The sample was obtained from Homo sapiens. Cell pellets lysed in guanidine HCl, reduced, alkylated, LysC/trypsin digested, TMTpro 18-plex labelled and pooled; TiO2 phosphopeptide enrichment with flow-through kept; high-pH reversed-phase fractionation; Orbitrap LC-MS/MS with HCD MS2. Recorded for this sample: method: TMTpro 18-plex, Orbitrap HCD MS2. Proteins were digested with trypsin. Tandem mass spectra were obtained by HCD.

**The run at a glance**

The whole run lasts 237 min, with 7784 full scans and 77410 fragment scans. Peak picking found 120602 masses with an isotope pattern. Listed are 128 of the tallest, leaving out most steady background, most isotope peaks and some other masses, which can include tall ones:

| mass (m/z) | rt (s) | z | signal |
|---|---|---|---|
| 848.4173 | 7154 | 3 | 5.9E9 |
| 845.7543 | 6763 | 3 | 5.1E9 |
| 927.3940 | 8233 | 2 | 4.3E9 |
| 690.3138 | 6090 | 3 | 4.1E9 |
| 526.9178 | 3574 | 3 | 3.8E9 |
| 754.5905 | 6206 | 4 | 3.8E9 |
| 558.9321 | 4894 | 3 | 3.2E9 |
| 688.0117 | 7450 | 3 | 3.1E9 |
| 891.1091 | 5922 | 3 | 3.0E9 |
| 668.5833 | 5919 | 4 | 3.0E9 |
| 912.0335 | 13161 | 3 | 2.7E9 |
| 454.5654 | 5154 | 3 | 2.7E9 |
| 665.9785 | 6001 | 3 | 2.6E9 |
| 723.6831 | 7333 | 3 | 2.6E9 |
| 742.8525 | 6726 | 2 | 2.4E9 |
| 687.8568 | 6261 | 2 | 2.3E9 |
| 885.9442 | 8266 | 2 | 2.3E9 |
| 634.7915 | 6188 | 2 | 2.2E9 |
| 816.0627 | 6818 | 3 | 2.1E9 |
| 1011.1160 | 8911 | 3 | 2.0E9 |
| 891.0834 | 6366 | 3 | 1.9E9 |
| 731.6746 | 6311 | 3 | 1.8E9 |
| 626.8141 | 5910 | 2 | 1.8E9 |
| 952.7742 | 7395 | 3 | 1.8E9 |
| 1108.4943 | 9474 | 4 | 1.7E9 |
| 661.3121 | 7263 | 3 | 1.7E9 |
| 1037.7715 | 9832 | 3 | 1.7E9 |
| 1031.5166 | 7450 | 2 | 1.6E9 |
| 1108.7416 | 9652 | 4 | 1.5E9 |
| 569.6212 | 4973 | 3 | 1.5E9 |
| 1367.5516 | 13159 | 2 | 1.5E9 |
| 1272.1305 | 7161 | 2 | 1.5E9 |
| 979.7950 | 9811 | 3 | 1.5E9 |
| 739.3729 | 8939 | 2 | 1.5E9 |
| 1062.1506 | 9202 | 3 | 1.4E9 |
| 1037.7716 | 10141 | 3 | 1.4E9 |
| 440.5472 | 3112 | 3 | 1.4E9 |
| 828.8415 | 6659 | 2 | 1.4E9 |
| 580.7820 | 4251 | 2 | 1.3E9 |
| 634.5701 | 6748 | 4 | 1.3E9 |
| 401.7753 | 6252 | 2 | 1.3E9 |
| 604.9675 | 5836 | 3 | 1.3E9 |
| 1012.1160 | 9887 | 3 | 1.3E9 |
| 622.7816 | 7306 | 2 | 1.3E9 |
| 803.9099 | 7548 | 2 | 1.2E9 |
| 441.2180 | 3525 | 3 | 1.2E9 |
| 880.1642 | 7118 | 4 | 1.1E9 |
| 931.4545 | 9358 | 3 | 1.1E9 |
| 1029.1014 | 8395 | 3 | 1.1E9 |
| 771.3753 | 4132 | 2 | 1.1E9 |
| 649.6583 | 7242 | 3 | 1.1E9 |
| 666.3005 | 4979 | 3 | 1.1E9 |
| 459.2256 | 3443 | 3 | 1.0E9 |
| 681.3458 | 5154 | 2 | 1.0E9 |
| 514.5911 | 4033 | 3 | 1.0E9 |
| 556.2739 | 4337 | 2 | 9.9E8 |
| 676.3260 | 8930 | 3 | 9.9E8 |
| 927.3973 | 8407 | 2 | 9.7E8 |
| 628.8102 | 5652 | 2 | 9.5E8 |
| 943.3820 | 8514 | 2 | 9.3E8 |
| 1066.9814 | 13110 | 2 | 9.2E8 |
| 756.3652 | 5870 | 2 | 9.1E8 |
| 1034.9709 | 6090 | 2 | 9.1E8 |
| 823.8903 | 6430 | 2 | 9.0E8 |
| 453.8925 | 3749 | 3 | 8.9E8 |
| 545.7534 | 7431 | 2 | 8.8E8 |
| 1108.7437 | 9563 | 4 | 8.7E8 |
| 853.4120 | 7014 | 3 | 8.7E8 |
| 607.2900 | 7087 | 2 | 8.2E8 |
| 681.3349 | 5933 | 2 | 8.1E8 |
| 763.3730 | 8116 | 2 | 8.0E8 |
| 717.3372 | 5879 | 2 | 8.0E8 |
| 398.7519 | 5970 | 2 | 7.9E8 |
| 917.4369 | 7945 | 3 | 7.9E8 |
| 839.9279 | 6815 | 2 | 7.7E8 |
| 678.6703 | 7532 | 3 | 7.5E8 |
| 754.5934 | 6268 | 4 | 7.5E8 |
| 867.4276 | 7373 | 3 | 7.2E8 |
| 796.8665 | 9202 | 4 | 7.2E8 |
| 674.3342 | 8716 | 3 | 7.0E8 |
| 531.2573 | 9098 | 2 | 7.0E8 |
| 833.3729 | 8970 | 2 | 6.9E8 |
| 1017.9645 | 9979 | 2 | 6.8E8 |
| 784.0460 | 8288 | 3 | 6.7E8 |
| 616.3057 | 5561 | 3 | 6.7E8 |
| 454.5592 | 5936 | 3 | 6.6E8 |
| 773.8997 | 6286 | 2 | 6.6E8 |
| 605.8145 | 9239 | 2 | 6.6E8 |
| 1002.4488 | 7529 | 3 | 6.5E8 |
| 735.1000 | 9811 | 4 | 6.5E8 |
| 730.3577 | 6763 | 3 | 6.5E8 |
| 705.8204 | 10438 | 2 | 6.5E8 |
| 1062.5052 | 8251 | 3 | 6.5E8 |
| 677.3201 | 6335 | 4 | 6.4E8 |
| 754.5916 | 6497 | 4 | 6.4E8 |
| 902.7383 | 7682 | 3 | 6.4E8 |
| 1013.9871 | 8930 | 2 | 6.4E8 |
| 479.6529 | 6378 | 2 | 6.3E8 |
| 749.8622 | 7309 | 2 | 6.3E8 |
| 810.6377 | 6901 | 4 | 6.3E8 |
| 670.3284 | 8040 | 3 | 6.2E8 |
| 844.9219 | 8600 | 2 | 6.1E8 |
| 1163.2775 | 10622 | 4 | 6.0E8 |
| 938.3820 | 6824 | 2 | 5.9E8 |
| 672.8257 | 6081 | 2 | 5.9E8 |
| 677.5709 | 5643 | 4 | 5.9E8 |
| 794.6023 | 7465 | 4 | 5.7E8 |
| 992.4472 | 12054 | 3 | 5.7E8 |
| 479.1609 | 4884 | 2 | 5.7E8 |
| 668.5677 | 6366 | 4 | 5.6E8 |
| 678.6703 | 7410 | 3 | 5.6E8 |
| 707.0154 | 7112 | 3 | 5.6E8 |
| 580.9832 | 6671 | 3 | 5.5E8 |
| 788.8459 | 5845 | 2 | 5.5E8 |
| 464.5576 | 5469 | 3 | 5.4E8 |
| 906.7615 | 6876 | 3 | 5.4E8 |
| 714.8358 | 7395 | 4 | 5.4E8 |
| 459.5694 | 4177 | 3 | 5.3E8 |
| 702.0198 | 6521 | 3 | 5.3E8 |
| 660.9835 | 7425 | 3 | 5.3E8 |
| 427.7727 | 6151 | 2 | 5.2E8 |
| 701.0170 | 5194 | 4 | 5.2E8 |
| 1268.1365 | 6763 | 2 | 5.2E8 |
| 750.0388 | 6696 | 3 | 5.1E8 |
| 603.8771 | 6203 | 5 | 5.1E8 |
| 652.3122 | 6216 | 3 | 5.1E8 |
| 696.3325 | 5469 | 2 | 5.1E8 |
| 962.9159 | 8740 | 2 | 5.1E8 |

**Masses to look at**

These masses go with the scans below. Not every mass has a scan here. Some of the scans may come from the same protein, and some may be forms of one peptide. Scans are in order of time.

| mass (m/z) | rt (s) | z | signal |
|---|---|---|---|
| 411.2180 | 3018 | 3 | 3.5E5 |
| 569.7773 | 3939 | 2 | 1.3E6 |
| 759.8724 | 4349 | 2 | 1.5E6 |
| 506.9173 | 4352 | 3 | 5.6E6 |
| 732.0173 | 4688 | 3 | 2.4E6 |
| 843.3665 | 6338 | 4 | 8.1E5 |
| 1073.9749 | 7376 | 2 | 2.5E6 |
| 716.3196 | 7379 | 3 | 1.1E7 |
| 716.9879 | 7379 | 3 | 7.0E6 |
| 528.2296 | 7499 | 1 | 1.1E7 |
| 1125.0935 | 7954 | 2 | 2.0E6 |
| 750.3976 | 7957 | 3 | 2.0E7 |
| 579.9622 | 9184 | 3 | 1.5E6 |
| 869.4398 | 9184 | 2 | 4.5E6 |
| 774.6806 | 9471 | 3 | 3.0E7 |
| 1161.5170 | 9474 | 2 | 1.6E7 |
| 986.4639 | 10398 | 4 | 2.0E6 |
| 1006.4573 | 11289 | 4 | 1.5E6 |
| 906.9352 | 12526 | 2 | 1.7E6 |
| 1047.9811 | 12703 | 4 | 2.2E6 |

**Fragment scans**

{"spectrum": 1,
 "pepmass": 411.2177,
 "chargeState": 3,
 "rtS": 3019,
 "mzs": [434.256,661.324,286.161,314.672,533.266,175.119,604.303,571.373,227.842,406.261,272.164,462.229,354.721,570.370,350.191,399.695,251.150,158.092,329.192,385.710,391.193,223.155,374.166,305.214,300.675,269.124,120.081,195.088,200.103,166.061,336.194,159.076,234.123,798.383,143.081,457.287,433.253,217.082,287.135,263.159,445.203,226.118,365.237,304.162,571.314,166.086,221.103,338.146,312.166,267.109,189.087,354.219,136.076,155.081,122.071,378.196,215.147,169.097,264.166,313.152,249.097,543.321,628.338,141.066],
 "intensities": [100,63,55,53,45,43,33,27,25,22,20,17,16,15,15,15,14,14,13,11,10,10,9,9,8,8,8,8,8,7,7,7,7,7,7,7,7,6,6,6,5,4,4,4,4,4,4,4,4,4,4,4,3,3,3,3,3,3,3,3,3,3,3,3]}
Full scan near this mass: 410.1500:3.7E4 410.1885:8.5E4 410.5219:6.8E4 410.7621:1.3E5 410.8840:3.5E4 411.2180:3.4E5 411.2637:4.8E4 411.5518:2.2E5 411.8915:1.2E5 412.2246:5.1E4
Top hit: [TMTpro]-EHGAAASER
Confidence in the match: firm
From: RNA-binding protein 27 (RBM27, Q9P2N5)
Interpreted peaks: {"141.066": "int(AS-H2O)", "143.081": "int(AA)", "158.092": "y1-NH3", "159.076": "int(AS)", "175.119": "y1", "189.087": "int(SE-CO)", "195.088": "int(HG)", "200.103": "int(GAA)", "217.082": "int(SE)", "286.161": "b2(2+)", "287.135": "y2-NH3", "304.162": "y2", "305.214": "intact tag", "314.672": "b3(2+)", "350.191": "b4(2+)", "374.166": "y3-NH3", "385.710": "b5(2+)", "391.193": "y3", "399.695": "y8(2+)", "406.261": "a1", "434.256": "b1", "445.203": "y4-NH3", "462.229": "y4", "533.266": "y5", "543.321": "a2", "571.314": "b2", "604.303": "y6", "628.338": "b3", "661.324": "y7", "798.383": "y8"}

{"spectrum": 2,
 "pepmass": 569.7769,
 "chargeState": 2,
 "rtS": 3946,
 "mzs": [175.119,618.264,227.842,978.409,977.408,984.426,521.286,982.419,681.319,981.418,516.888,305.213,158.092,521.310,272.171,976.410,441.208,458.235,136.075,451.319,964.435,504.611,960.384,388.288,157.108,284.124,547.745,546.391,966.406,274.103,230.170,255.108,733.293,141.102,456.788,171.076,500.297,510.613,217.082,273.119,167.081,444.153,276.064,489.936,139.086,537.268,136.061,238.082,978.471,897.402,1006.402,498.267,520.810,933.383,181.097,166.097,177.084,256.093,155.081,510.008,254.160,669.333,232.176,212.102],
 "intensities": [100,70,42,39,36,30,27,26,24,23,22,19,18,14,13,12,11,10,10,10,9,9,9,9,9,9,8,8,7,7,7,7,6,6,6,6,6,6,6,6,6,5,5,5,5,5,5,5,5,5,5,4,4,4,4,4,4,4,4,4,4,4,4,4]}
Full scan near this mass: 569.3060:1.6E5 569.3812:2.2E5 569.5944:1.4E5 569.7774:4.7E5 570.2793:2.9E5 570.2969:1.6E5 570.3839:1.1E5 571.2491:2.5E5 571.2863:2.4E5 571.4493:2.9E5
Top hit: [TMTpro]-TDC[Carbamidomethyl]PADR
Confidence in the match: good
From: Mitogen-activated protein kinase kinase kinase 4 (MAP3K4, Q9Y6R4)
Interpreted peaks: {"157.108": "y1-H2O", "158.092": "y1-NH3", "175.119": "y1", "273.119": "y2-NH3", "284.124": "int(PAD)", "305.213": "intact tag", "441.208": "y4-NH3", "444.153": "int(DC[Carbamidomethyl]PA)", "458.235": "y4", "521.286": "b2", "618.264": "y5", "681.319": "b3", "733.293": "y6", "964.435": "b6"}

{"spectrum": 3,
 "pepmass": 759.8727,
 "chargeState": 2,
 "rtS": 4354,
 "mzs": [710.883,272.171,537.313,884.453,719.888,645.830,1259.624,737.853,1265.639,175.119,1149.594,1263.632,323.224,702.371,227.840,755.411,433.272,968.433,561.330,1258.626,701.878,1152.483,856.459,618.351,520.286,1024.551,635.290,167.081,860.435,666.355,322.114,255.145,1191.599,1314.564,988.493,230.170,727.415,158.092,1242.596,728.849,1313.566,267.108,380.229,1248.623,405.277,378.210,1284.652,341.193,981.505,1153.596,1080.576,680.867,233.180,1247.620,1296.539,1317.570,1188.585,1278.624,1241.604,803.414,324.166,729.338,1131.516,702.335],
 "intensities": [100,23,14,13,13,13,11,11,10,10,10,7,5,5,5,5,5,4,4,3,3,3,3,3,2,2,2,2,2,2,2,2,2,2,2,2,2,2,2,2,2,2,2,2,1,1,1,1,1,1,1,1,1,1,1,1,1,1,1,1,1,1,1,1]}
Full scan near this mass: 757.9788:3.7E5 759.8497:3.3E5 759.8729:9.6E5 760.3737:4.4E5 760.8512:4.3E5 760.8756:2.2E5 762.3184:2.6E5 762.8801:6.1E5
Top hit: [TMTpro]-QQGHEPVS[Phospho]PR
Confidence in the match: firm
From: WW domain-containing adapter protein with coiled-coil (WAC, Q9BTA9)
Interpreted peaks: {"158.092": "y1-NH3", "175.119": "y1", "255.145": "y2-NH3", "267.108": "int(HE)", "272.171": "y2", "341.193": "y3-H3PO4", "405.277": "a1", "433.272": "b1", "537.313": "y5-H3PO4", "561.330": "b2", "618.351": "b3", "635.290": "y5", "666.355": "y6-H3PO4", "710.883": "p-H3PO4(2+)", "727.415": "a4", "755.411": "b4", "803.414": "y7-H3PO4", "856.459": "a5", "860.435": "y8-H3PO4", "884.453": "b5", "981.505": "b6", "988.493": "y9-H3PO4", "1080.576": "b7", "1149.594": "b8-H3PO4"}

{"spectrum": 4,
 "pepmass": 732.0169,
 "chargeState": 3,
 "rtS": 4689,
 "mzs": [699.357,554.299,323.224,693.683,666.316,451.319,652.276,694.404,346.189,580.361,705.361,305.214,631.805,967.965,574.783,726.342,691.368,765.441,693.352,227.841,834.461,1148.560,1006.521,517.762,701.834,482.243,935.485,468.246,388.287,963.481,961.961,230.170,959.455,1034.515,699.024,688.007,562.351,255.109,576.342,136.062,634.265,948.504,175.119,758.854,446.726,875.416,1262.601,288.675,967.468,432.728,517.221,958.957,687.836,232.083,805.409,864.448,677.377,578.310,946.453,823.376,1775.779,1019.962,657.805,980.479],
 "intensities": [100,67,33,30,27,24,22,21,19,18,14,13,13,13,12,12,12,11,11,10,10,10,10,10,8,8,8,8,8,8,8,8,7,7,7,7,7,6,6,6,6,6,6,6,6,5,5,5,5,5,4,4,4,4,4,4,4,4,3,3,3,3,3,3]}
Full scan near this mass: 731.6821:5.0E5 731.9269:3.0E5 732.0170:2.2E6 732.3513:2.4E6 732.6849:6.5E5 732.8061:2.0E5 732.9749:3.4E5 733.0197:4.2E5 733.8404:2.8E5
Top hit: [TMTpro]-RDDNSAANNS[Phospho]ANEK[TMTpro]
Confidence in the match: firm
From: Eukaryotic translation initiation factor 4 gamma 2 (EIF4G2, P78344)
Interpreted peaks: {"288.675": "b2(2+)", "305.214": "intact tag", "346.189": "b3(2+)", "446.726": "b5(2+)", "451.319": "y1", "482.243": "b6(2+)", "517.762": "b7(2+)", "562.351": "y2-H2O", "574.783": "b8(2+)", "576.342": "b2", "580.361": "y2", "631.805": "b9(2+)", "666.316": "b10-H3PO4(2+)", "677.377": "y3-NH3", "691.368": "b3", "694.404": "y3", "699.357": "p-H3PO4(3+)", "701.834": "b11-H3PO4(2+)", "726.342": "p-NH3(3+)", "758.854": "b12-H3PO4(2+)", "765.441": "y4", "805.409": "b4", "823.376": "b13-H3PO4(2+)", "834.461": "y5-H3PO4", "875.416": "b5-NH3", "935.485": "a6", "946.453": "b6-NH3", "948.504": "y6-H3PO4", "963.481": "b6", "1006.521": "a7", "1034.515": "b7", "1148.560": "b8", "1262.601": "b9"}

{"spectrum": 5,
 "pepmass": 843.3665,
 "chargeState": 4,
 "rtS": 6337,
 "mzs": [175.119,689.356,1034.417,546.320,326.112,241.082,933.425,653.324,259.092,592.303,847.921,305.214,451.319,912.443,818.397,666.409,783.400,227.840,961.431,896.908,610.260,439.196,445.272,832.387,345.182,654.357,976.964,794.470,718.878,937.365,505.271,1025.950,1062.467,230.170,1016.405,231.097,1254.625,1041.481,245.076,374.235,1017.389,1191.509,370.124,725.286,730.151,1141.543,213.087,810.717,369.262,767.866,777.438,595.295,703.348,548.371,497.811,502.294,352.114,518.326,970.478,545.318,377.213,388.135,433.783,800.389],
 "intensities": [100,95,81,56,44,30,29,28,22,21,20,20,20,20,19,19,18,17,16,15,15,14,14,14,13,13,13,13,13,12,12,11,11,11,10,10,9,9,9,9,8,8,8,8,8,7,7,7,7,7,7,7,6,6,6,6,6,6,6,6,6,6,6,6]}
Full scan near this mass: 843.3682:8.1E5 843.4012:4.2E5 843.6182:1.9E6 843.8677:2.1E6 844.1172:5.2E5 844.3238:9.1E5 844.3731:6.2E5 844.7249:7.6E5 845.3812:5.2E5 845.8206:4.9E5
Top hit: [TMTpro]-K[TMTpro]EQES[Phospho]DEEEEEEEEDEPSGATTR
Confidence in the match: firm
From: Biorientation of chromosomes in cell division protein 1-like 1 (BOD1L1, Q8NFC6)
Interpreted peaks: {"175.119": "y1", "231.097": "int(EE-CO)", "241.082": "int(EE-H2O)", "245.076": "int(DE)", "259.092": "int(EE)", "305.214": "intact tag", "345.182": "y7(2+)", "369.262": "b1(2+)", "370.124": "int(EEE-H2O)", "377.213": "y3", "388.135": "int(EEE)", "433.783": "b2(2+)", "497.811": "b3(2+)", "505.271": "y5", "592.303": "y6", "654.357": "b6-H3PO4(2+)", "689.356": "y7", "703.348": "b6(2+)", "718.878": "b7-H3PO4(2+)", "767.866": "b7(2+)", "783.400": "b8-H3PO4(2+)", "800.389": "y8-H2O", "818.397": "y8", "832.387": "b8(2+)", "847.921": "b9-H3PO4(2+)", "896.908": "b9(2+)", "912.443": "b10-H3PO4(2+)", "933.425": "y9", "961.431": "b10(2+)", "976.964": "b11-H3PO4(2+)", "1025.950": "b11(2+)", "1041.481": "b12-H3PO4(2+)", "1062.467": "y10", "1191.509": "y11"}

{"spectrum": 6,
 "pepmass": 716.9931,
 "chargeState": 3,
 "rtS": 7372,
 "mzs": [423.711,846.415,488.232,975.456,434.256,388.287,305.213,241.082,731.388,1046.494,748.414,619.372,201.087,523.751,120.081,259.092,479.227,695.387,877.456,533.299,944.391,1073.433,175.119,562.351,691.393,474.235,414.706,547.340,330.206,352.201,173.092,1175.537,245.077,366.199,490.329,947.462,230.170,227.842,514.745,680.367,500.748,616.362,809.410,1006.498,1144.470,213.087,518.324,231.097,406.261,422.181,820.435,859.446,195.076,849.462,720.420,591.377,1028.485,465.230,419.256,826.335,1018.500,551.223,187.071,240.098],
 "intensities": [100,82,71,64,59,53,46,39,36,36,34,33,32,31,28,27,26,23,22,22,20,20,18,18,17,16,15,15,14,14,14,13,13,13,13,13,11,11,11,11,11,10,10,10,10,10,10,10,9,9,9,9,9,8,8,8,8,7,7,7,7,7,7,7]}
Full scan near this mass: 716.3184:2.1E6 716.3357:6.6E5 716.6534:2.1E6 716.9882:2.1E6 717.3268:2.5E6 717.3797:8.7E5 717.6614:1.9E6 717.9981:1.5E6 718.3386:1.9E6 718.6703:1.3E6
Top hit: [TMTpro]-NNFEEEQQC[Carbamidomethyl]LESC[Carbamidomethyl]R isolated at M+2
Confidence in the match: tentative
From: Kunitz-type protease inhibitor 1 (SPINT1, O43278), if the peptide is right
Interpreted peaks: {"120.081": "F immonium", "175.119": "y1", "305.213": "intact tag", "419.256": "b1", "422.181": "y3", "533.299": "b2", "551.223": "y4", "680.367": "b3", "809.410": "b4"}

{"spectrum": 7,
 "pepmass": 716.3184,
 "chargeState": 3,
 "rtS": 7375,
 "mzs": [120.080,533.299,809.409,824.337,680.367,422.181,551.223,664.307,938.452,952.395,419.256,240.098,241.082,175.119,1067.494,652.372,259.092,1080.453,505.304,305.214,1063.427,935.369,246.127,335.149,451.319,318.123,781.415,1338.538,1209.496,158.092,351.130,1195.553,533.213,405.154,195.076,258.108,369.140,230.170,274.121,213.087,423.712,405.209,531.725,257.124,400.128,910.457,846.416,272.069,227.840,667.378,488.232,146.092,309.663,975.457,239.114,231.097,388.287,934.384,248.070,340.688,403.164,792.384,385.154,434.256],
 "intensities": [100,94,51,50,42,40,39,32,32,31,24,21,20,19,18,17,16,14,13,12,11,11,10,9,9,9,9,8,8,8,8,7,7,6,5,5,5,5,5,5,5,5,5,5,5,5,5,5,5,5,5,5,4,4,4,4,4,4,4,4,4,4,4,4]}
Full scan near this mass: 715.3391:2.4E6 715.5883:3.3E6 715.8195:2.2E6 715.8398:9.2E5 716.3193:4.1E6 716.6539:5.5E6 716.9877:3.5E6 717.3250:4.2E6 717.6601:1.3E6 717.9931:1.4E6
Top hit: [TMTpro]-NNFEEEQQC[Carbamidomethyl]LESC[Carbamidomethyl]R
Confidence in the match: firm
From: Kunitz-type protease inhibitor 1 (SPINT1, O43278)
Interpreted peaks: {"120.080": "F immonium", "158.092": "y1-NH3", "175.119": "y1", "231.097": "int(EE-CO)", "240.098": "int(EQ-H2O)", "241.082": "int(EE-H2O)", "246.127": "int(C[Carbamidomethyl]L-CO)", "248.070": "int(SC[Carbamidomethyl])", "257.124": "int(QQ)", "258.108": "int(EQ)", "259.092": "int(EE)", "274.121": "int(C[Carbamidomethyl]L)", "305.214": "intact tag", "318.123": "y2-NH3", "335.149": "y2", "385.154": "int(C[Carbamidomethyl]LE-H2O)", "403.164": "int(C[Carbamidomethyl]LE)", "405.154": "y3-NH3", "419.256": "b1", "422.181": "y3", "505.304": "a2", "531.725": "y8-H2O(2+)", "533.213": "y4-H2O", "533.299": "b2", "551.223": "y4", "652.372": "a3", "664.307": "y5", "680.367": "b3", "781.415": "a4", "792.384": "b4-NH3", "809.409": "b4", "824.337": "y6", "910.457": "a5", "934.384": "y7-H2O", "935.369": "y7-NH3", "938.452": "b5", "952.395": "y7", "1063.427": "y8-NH3", "1067.494": "b6", "1080.453": "y8", "1195.553": "b7", "1209.496": "y9", "1338.538": "y10"}

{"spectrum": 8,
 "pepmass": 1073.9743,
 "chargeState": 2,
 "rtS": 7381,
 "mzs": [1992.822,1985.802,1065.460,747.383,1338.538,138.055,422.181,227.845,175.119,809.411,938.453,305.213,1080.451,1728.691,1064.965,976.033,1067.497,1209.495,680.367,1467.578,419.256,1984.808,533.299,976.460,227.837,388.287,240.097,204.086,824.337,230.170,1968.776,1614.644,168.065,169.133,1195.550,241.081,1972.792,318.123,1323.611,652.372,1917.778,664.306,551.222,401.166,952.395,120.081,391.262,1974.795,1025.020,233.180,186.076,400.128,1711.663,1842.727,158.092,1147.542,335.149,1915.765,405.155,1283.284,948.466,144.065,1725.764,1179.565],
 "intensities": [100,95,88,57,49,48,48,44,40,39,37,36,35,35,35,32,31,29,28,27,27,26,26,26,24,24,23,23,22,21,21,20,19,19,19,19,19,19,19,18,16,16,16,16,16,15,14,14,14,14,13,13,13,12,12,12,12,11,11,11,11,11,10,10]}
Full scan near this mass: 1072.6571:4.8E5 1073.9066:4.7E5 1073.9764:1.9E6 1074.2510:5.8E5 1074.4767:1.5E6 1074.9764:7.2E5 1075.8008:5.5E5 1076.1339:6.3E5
The same neutral mass as scan 7, in a different charge state and at about the same time. Recurring here: that scan's y3, y4, y5, y6, y7, y8, y9 and y10.
Top hit: [TMTpro]-NNFEEEQQC[Carbamidomethyl]LESC[Carbamidomethyl]R
Confidence in the match: firm
From: Kunitz-type protease inhibitor 1 (SPINT1, O43278)
Interpreted peaks: {"120.081": "F immonium", "158.092": "y1-NH3", "175.119": "y1", "305.213": "intact tag", "318.123": "y2-NH3", "335.149": "y2", "391.262": "a1", "405.155": "y3-NH3", "419.256": "b1", "422.181": "y3", "533.299": "b2", "551.222": "y4", "652.372": "a3", "664.306": "y5", "680.367": "b3", "809.411": "b4", "824.337": "y6", "938.453": "b5", "952.395": "y7", "1064.965": "p-H2O(2+)", "1065.460": "p-NH3(2+)", "1067.497": "b6", "1080.451": "y8", "1195.550": "b7", "1209.495": "y9", "1323.611": "b8", "1338.538": "y10", "1467.578": "y11", "1614.644": "y12", "1711.663": "y13-NH3", "1725.764": "b11", "1728.691": "y13"}

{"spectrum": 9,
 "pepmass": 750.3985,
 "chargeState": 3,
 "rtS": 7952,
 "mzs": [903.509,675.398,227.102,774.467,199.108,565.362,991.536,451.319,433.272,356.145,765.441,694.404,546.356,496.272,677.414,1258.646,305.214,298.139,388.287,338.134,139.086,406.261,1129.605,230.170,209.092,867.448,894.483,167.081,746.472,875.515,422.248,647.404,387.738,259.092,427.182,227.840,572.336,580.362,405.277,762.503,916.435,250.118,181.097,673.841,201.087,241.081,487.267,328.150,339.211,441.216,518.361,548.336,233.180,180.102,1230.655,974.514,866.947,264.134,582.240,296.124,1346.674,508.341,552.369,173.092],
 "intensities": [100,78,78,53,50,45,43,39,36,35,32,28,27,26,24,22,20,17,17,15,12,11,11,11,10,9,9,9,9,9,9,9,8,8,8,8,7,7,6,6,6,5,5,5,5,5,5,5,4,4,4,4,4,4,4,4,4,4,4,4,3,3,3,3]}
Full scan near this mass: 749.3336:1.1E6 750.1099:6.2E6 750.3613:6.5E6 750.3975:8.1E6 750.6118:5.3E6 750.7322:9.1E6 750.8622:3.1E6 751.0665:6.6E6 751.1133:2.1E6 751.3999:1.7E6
Top hit: [TMTpro]-QLEVEPEEPEAENK[TMTpro]
Confidence in the match: firm
From: Lon protease homolog, mitochondrial (LONP1, P36776)
Interpreted peaks: {"173.092": "int(EA-CO)", "199.108": "int(EP-CO)", "201.087": "int(EA)", "209.092": "int(EP-H2O)", "227.102": "int(EP)", "241.081": "int(EE-H2O)", "259.092": "int(EE)", "298.139": "int(PEA)", "305.214": "intact tag", "338.134": "int(EPE-H2O)", "356.145": "int(EPE)", "405.277": "a1", "427.182": "int(EPEA)", "433.272": "b1", "451.319": "y1", "487.267": "y6-H2O(2+)", "496.272": "y6(2+)", "518.361": "a2", "546.356": "b2", "548.336": "y2-NH3", "565.362": "y2", "582.240": "int(PEEPE)", "647.404": "a3", "673.841": "y9(2+)", "675.398": "b3", "694.404": "y3", "746.472": "a4", "765.441": "y4", "774.467": "b4", "875.515": "a5", "894.483": "y5", "903.509": "b5", "974.514": "y6-NH3", "991.536": "y6", "1129.605": "b7", "1230.655": "a8", "1258.646": "b8", "1346.674": "y9"}

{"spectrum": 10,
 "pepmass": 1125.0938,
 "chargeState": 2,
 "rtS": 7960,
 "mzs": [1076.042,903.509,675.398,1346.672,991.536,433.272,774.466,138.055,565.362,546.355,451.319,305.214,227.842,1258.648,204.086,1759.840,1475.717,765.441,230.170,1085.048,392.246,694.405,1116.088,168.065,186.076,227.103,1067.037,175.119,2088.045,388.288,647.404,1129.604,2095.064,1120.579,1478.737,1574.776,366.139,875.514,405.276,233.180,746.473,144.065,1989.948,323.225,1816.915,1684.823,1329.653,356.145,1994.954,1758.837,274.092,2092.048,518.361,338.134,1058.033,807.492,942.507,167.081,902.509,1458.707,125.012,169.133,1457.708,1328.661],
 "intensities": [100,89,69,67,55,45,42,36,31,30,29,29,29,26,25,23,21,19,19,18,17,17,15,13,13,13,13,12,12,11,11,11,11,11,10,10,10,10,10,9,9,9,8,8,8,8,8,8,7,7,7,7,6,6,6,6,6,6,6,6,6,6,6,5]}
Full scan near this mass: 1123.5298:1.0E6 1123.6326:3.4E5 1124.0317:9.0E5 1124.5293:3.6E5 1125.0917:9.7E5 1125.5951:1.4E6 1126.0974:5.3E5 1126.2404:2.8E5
The same neutral mass as scan 9, in a different charge state and at about the same time. Shared peaks include that scan's b7, b8, y1, y2, y3, y4, y6 and y9.
Top hit: [TMTpro]-QLEVEPEEPEAENK[TMTpro]
Confidence in the match: firm
From: Lon protease homolog, mitochondrial (LONP1, P36776)
Interpreted peaks: {"227.103": "int(EP)", "305.214": "intact tag", "338.134": "int(EPE-H2O)", "356.145": "int(EPE)", "405.276": "a1", "433.272": "b1", "451.319": "y1", "518.361": "a2", "546.355": "b2", "565.362": "y2", "647.404": "a3", "675.398": "b3", "694.405": "y3", "746.473": "a4", "765.441": "y4", "774.466": "b4", "875.514": "a5", "903.509": "b5", "991.536": "y6", "1116.088": "p-H2O(2+)", "1120.579": "y7", "1129.604": "b7", "1258.648": "b8", "1328.661": "y9-H2O", "1329.653": "y9-NH3", "1346.672": "y9", "1457.708": "y10-H2O", "1458.707": "y10-H2O 13C", "1475.717": "y10", "1574.776": "y11", "1684.823": "b12", "1816.915": "y13"}

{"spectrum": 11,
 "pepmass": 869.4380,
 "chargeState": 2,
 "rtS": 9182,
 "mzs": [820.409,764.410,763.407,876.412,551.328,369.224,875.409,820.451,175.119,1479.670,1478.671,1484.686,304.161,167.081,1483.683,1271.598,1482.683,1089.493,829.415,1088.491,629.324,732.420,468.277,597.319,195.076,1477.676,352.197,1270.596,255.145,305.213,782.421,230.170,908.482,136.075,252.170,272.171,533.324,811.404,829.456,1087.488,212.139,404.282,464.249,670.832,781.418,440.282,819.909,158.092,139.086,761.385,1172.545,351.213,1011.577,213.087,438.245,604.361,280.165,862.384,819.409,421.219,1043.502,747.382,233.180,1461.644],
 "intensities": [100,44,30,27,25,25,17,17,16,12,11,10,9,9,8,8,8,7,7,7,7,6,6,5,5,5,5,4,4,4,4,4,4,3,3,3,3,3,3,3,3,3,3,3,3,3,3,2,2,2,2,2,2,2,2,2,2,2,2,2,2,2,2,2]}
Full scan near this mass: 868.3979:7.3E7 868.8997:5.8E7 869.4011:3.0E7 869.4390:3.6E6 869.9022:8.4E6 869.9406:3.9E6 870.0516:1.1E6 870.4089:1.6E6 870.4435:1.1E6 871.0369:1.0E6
Top hit: [TMTpro]-VEAQPLS[Phospho]PLDER
Confidence in the match: good
From: MAGE-like protein 2 (MAGEL2, Q9UJ55)
Interpreted peaks: {"158.092": "y1-NH3", "175.119": "y1", "304.161": "y2", "305.213": "intact tag", "404.282": "b1", "533.324": "b2", "604.361": "b3", "629.324": "y5", "732.420": "b4", "820.451": "p-H3PO4(2+)", "908.482": "y8-H3PO4", "1011.577": "b7-H3PO4"}

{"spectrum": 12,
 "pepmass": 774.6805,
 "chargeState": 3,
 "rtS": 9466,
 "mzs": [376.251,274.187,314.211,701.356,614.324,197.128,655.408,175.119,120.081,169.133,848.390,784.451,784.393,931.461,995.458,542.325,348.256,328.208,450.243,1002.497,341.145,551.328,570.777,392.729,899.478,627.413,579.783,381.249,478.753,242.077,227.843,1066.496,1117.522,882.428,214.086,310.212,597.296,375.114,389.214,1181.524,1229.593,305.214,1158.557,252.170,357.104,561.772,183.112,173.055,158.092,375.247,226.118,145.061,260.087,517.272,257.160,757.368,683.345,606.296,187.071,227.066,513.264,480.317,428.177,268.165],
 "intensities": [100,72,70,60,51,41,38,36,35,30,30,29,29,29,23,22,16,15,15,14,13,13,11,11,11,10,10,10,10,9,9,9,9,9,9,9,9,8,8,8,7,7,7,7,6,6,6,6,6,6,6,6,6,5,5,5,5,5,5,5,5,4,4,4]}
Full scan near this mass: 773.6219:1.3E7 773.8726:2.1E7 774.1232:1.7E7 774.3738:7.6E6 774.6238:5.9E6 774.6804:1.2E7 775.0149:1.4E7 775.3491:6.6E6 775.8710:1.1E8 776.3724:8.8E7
Top hit: [TMTpro]-APS[Phospho]LEDGSDAFM[Oxidation]SPQDVR
Confidence in the match: firm
From: Large neutral amino acids transporter small subunit 3 (SLC43A1, O75387)
Interpreted peaks: {"120.081": "F immonium", "145.061": "int(GS)", "158.092": "y1-NH3", "173.055": "int(DG)", "175.119": "y1", "187.071": "int(DA)", "226.118": "int(PQ)", "242.077": "int(DGS-H2O)", "257.160": "y2-NH3", "260.087": "int(DGS)", "274.187": "y2", "305.214": "intact tag", "341.145": "int(PQD)", "348.256": "a1", "375.114": "int(DGSD)", "376.251": "b1", "389.214": "y3", "428.177": "int(SPQD)", "517.272": "y4", "542.325": "b3-H3PO4", "597.296": "y5-NH3", "614.324": "y5", "655.408": "b4-H3PO4", "683.345": "y6-H2O", "701.356": "y6", "784.393": "y7-CH4SO", "784.451": "b5-H3PO4", "848.390": "y7", "882.428": "b5", "899.478": "b6-H3PO4", "931.461": "y8-CH4SO", "995.458": "y8", "1002.497": "y9-CH4SO", "1066.496": "y9", "1117.522": "y10-CH4SO", "1158.557": "b9-H3PO4", "1181.524": "y10", "1229.593": "b10-H3PO4"}

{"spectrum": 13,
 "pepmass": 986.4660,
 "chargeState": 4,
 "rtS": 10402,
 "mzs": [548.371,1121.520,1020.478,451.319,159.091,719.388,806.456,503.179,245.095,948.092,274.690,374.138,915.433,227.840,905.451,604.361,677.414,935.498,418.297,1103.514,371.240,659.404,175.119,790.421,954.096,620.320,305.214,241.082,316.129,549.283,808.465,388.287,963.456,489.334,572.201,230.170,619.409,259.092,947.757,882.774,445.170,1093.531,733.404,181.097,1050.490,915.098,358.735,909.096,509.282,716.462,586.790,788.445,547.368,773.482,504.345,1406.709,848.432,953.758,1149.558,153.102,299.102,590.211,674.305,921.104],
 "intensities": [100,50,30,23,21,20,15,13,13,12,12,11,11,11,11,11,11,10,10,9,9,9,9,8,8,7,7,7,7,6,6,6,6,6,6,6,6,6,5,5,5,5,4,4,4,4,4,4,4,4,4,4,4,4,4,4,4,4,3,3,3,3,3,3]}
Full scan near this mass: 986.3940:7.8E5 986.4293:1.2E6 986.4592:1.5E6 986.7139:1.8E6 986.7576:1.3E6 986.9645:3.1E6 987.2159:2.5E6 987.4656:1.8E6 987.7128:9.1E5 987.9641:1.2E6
Top hit: [TMTpro]-LADDADDTPM[Oxidation]EESALQNTNNAN[Deamidated]GIWEEEPK[TMTpro]
Confidence in the match: fair
Other possibilities: [TMTpro]-LADDADDTPM[Oxidation]EESALQNTNNANGIWEEEPK[TMTpro] isolated at M+1 (speculative)
Deamidation and a 13C precursor both add about 1 Da.
From: DNA-directed RNA polymerase I subunit RPA43 (POLR1F, Q3B726), if the peptide is right
Interpreted peaks for the leading candidate: {"159.091": "W immonium", "241.082": "int(EE-H2O)", "245.095": "int(PM[Oxidation])", "259.092": "int(EE)", "274.690": "y2(2+)", "305.214": "intact tag", "316.129": "int(WE)", "374.138": "int(PM[Oxidation]E)", "418.297": "b1", "445.170": "int(WEE)", "451.319": "y1", "489.334": "b2", "503.179": "int(PM[Oxidation]EE)", "548.371": "y2", "590.211": "int(PM[Oxidation]EES)", "604.361": "b3", "659.404": "y3-H2O", "677.414": "y3", "719.388": "b4", "788.445": "y4-H2O", "790.421": "b5", "806.456": "y4", "905.451": "b6", "935.498": "y5", "1020.478": "b7", "1093.531": "a8", "1103.514": "b8-H2O", "1121.520": "b8", "1406.709": "y9"}

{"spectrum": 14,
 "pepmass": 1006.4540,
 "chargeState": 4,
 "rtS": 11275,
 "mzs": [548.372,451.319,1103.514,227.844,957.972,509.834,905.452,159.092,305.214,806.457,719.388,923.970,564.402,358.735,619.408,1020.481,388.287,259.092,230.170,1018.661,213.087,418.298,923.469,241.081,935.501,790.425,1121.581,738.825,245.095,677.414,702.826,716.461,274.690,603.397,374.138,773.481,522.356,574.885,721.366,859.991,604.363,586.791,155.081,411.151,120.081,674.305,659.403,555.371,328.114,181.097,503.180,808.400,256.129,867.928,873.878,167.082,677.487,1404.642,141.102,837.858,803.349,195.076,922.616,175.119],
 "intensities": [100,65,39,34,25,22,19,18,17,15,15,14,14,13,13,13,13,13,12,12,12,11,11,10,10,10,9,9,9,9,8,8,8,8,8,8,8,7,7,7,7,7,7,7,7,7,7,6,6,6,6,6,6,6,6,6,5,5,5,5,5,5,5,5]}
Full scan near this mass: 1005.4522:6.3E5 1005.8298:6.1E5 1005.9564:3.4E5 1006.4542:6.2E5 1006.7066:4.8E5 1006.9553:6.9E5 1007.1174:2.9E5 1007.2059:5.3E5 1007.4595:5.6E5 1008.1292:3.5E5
Top hit: [TMTpro]-LADDADDT[Phospho]PM[Oxidation]EESALQNTNNAN[Deamidated]GIWEEEPK[TMTpro]
Confidence in the match: tentative
Other possibilities: [TMTpro]-LADDADDT[Phospho]PM[Oxidation]EESALQNTNN[Deamidated]ANGIWEEEPK[TMTpro] (speculative); [TMTpro]-LADDADDT[Phospho]PM[Oxidation]EESALQNTN[Deamidated]NANGIWEEEPK[TMTpro] (speculative); [TMTpro]-LADDADDT[Phospho]PM[Oxidation]EESALQN[Deamidated]TNNANGIWEEEPK[TMTpro] (speculative)
From: DNA-directed RNA polymerase I subunit RPA43 (POLR1F, Q3B726)
Interpreted peaks for the leading candidate: {"159.092": "W immonium", "241.081": "int(EE-H2O)", "245.095": "int(PM[Oxidation])", "259.092": "int(EE)", "274.690": "y2(2+)", "305.214": "intact tag", "374.138": "int(PM[Oxidation]E)", "418.298": "b1", "451.319": "y1", "503.180": "int(PM[Oxidation]EE)", "548.372": "y2", "604.363": "b3", "659.403": "y3-H2O", "677.414": "y3", "719.388": "b4", "790.425": "b5", "806.457": "y4", "905.452": "b6", "935.501": "y5", "1020.481": "b7", "1103.514": "b8-H3PO4", "1121.581": "y6"}

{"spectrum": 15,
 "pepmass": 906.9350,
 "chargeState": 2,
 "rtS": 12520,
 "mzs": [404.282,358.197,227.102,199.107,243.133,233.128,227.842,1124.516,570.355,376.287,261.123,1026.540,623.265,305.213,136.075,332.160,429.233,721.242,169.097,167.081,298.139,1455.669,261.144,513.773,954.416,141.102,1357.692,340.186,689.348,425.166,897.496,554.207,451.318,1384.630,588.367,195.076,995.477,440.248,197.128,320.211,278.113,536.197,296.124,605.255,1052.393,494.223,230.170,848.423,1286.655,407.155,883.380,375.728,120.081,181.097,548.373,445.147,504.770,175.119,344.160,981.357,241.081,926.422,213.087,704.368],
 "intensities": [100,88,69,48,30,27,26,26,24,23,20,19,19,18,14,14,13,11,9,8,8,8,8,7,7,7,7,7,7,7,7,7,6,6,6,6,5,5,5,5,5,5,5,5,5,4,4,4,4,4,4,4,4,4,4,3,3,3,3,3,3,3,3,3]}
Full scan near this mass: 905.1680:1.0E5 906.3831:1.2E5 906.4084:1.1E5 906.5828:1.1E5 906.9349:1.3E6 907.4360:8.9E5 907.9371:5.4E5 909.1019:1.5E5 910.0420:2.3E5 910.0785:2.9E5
Top hit: [TMTpro]-VPS[Phospho]PTEEPYAPEL
Confidence in the match: fair
Other possibilities: [TMTpro]-VPSPT[Phospho]EEPYAPEL (speculative)
These differ only in where the modification sits.
From: Molybdate-anion transporter (MFSD5, Q6N075)
Interpreted peaks for the leading candidate: {"136.075": "Y immonium", "141.102": "int(AP-CO)", "169.097": "int(AP)", "181.097": "int(PT-H2O)", "199.107": "int(PT)", "227.102": "int(EP)", "233.128": "int(PY-CO)", "243.133": "y2-H2O", "261.123": "int(PY)", "261.144": "y2", "298.139": "int(APE)", "305.213": "intact tag", "332.160": "int(PYA)", "340.186": "y3-H2O", "358.197": "y3", "376.287": "a1", "404.282": "b1", "429.233": "y4", "570.355": "b3-H3PO4", "689.348": "y6", "721.242": "int(PS[Phospho]PTEE)", "848.423": "b5-H2O", "897.496": "b6-H3PO4", "995.477": "b6", "1026.540": "b7-H3PO4", "1124.516": "b7", "1286.655": "b9-H3PO4", "1357.692": "b10-H3PO4", "1384.630": "b9", "1455.669": "b10"}

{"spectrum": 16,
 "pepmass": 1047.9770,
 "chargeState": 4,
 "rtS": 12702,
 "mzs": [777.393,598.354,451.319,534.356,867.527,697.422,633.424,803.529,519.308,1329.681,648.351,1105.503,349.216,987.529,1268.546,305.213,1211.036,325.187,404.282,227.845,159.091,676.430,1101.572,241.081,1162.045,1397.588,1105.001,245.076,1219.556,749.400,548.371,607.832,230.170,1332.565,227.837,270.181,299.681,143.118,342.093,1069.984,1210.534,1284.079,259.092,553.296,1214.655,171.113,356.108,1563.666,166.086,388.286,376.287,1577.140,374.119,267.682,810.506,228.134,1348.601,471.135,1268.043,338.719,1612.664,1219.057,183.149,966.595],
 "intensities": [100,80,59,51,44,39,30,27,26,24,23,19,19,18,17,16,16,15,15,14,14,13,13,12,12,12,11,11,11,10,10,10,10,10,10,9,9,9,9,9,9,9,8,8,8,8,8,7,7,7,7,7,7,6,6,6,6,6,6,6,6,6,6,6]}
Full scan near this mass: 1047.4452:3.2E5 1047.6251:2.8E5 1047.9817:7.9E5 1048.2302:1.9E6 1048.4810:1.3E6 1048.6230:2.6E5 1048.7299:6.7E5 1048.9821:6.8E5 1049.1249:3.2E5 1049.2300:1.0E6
Top hit: [TMTpro]-VDEEPLNLDWGEDHDS[Phospho]ALDEEEDDAVGLVM[Oxidation]K[TMTpro]
Confidence in the match: firm
From: DmX-like protein 2 (DMXL2, Q8TDJ6)
Interpreted peaks: {"143.118": "int(AV-CO)", "159.091": "W immonium", "171.113": "int(AV)", "228.134": "int(LN)", "241.081": "int(EE-H2O)", "245.076": "int(DE)", "259.092": "int(EE)", "267.682": "y2-CH4SO(2+)", "270.181": "int(VGL)", "299.681": "y2(2+)", "305.213": "intact tag", "325.187": "int(PLN)", "349.216": "y3(2+)", "356.108": "int(DEE-H2O)", "374.119": "int(DEE)", "376.287": "a1", "404.282": "b1", "451.319": "y1", "519.308": "b2", "534.356": "y2-CH4SO", "553.296": "int(PLNLD)", "598.354": "y2", "633.424": "y3-CH4SO", "648.351": "b3", "697.422": "y3", "749.400": "a4", "777.393": "b4", "803.529": "y5-CH4SO", "810.506": "y4", "867.527": "y5", "966.595": "y6", "987.529": "b6", "1101.572": "b7", "1105.001": "b17-H3PO4(2+)", "1105.503": "b17-H3PO4(2+) 13C", "1210.534": "b18(2+)", "1211.036": "b18(2+) 13C", "1214.655": "b8", "1219.057": "b19-H3PO4(2+)", "1219.556": "b19-H3PO4(2+) 13C", "1268.043": "b19(2+)", "1268.546": "b19(2+) 13C", "1329.681": "b9", "1332.565": "b20(2+)"}

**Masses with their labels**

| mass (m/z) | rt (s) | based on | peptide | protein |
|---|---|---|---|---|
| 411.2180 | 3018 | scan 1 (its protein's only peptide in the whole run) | [TMTpro]-EHGAAASER | RBM27 (rests on one peptide) |
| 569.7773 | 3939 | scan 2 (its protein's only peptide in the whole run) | [TMTpro]-TDC[Carbamidomethyl]PADR | MAP3K4 (rests on one peptide) |
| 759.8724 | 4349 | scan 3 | [TMTpro]-QQGHEPVS[Phospho]PR | WAC |
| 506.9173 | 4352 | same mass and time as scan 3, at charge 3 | [TMTpro]-QQGHEPVS[Phospho]PR | WAC |
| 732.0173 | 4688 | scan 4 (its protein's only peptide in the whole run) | [TMTpro]-RDDNSAANNS[Phospho]ANEK[TMTpro] | EIF4G2 (rests on one peptide) |
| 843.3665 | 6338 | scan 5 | [TMTpro]-K[TMTpro]EQES[Phospho]DEEEEEEEEDEPSGATTR | BOD1L1 |
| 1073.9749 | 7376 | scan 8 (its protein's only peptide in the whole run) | [TMTpro]-NNFEEEQQC[Carbamidomethyl]LESC[Carbamidomethyl]R | SPINT1 (rests on one peptide) |
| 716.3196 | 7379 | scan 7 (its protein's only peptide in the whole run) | [TMTpro]-NNFEEEQQC[Carbamidomethyl]LESC[Carbamidomethyl]R | SPINT1 (rests on one peptide) |
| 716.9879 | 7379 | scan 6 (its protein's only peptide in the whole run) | [TMTpro]-NNFEEEQQC[Carbamidomethyl]LESC[Carbamidomethyl]R isolated at M+2 (uncertain) | SPINT1, if the peptide is right (rests on one peptide) |
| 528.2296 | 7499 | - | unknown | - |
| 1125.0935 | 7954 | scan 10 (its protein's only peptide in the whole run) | [TMTpro]-QLEVEPEEPEAENK[TMTpro] | LONP1 (rests on one peptide) |
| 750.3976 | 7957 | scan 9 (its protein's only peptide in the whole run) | [TMTpro]-QLEVEPEEPEAENK[TMTpro] | LONP1 (rests on one peptide) |
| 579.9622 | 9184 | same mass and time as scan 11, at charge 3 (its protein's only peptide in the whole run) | [TMTpro]-VEAQPLS[Phospho]PLDER | MAGEL2 (rests on one peptide) |
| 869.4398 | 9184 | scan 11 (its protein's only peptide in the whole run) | [TMTpro]-VEAQPLS[Phospho]PLDER | MAGEL2 (rests on one peptide) |
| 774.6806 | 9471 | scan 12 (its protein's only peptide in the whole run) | [TMTpro]-APS[Phospho]LEDGSDAFM[Oxidation]SPQDVR | SLC43A1 (rests on one peptide) |
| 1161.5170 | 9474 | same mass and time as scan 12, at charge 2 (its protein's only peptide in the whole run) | [TMTpro]-APS[Phospho]LEDGSDAFM[Oxidation]SPQDVR | SLC43A1 (rests on one peptide) |
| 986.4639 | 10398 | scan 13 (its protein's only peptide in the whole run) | [TMTpro]-LADDADDTPM[Oxidation]EESALQNTNNAN[Deamidated]GIWEEEPK[TMTpro] (uncertain) | POLR1F, if the peptide is right (rests on one peptide) |
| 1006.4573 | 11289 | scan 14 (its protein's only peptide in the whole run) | [TMTpro]-LADDADDT[Phospho]PM[Oxidation]EESALQNTNNAN[Deamidated]GIWEEEPK[TMTpro] (uncertain) | POLR1F (rests on one peptide) |
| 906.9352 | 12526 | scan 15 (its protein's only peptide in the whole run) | [TMTpro]-VPS[Phospho]PTEEPYAPEL (site uncertain) | MFSD5 (rests on one peptide) |
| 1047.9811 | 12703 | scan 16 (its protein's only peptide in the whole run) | [TMTpro]-VDEEPLNLDWGEDHDS[Phospho]ALDEEEDDAVGLVM[Oxidation]K[TMTpro] | DMXL2 (rests on one peptide) |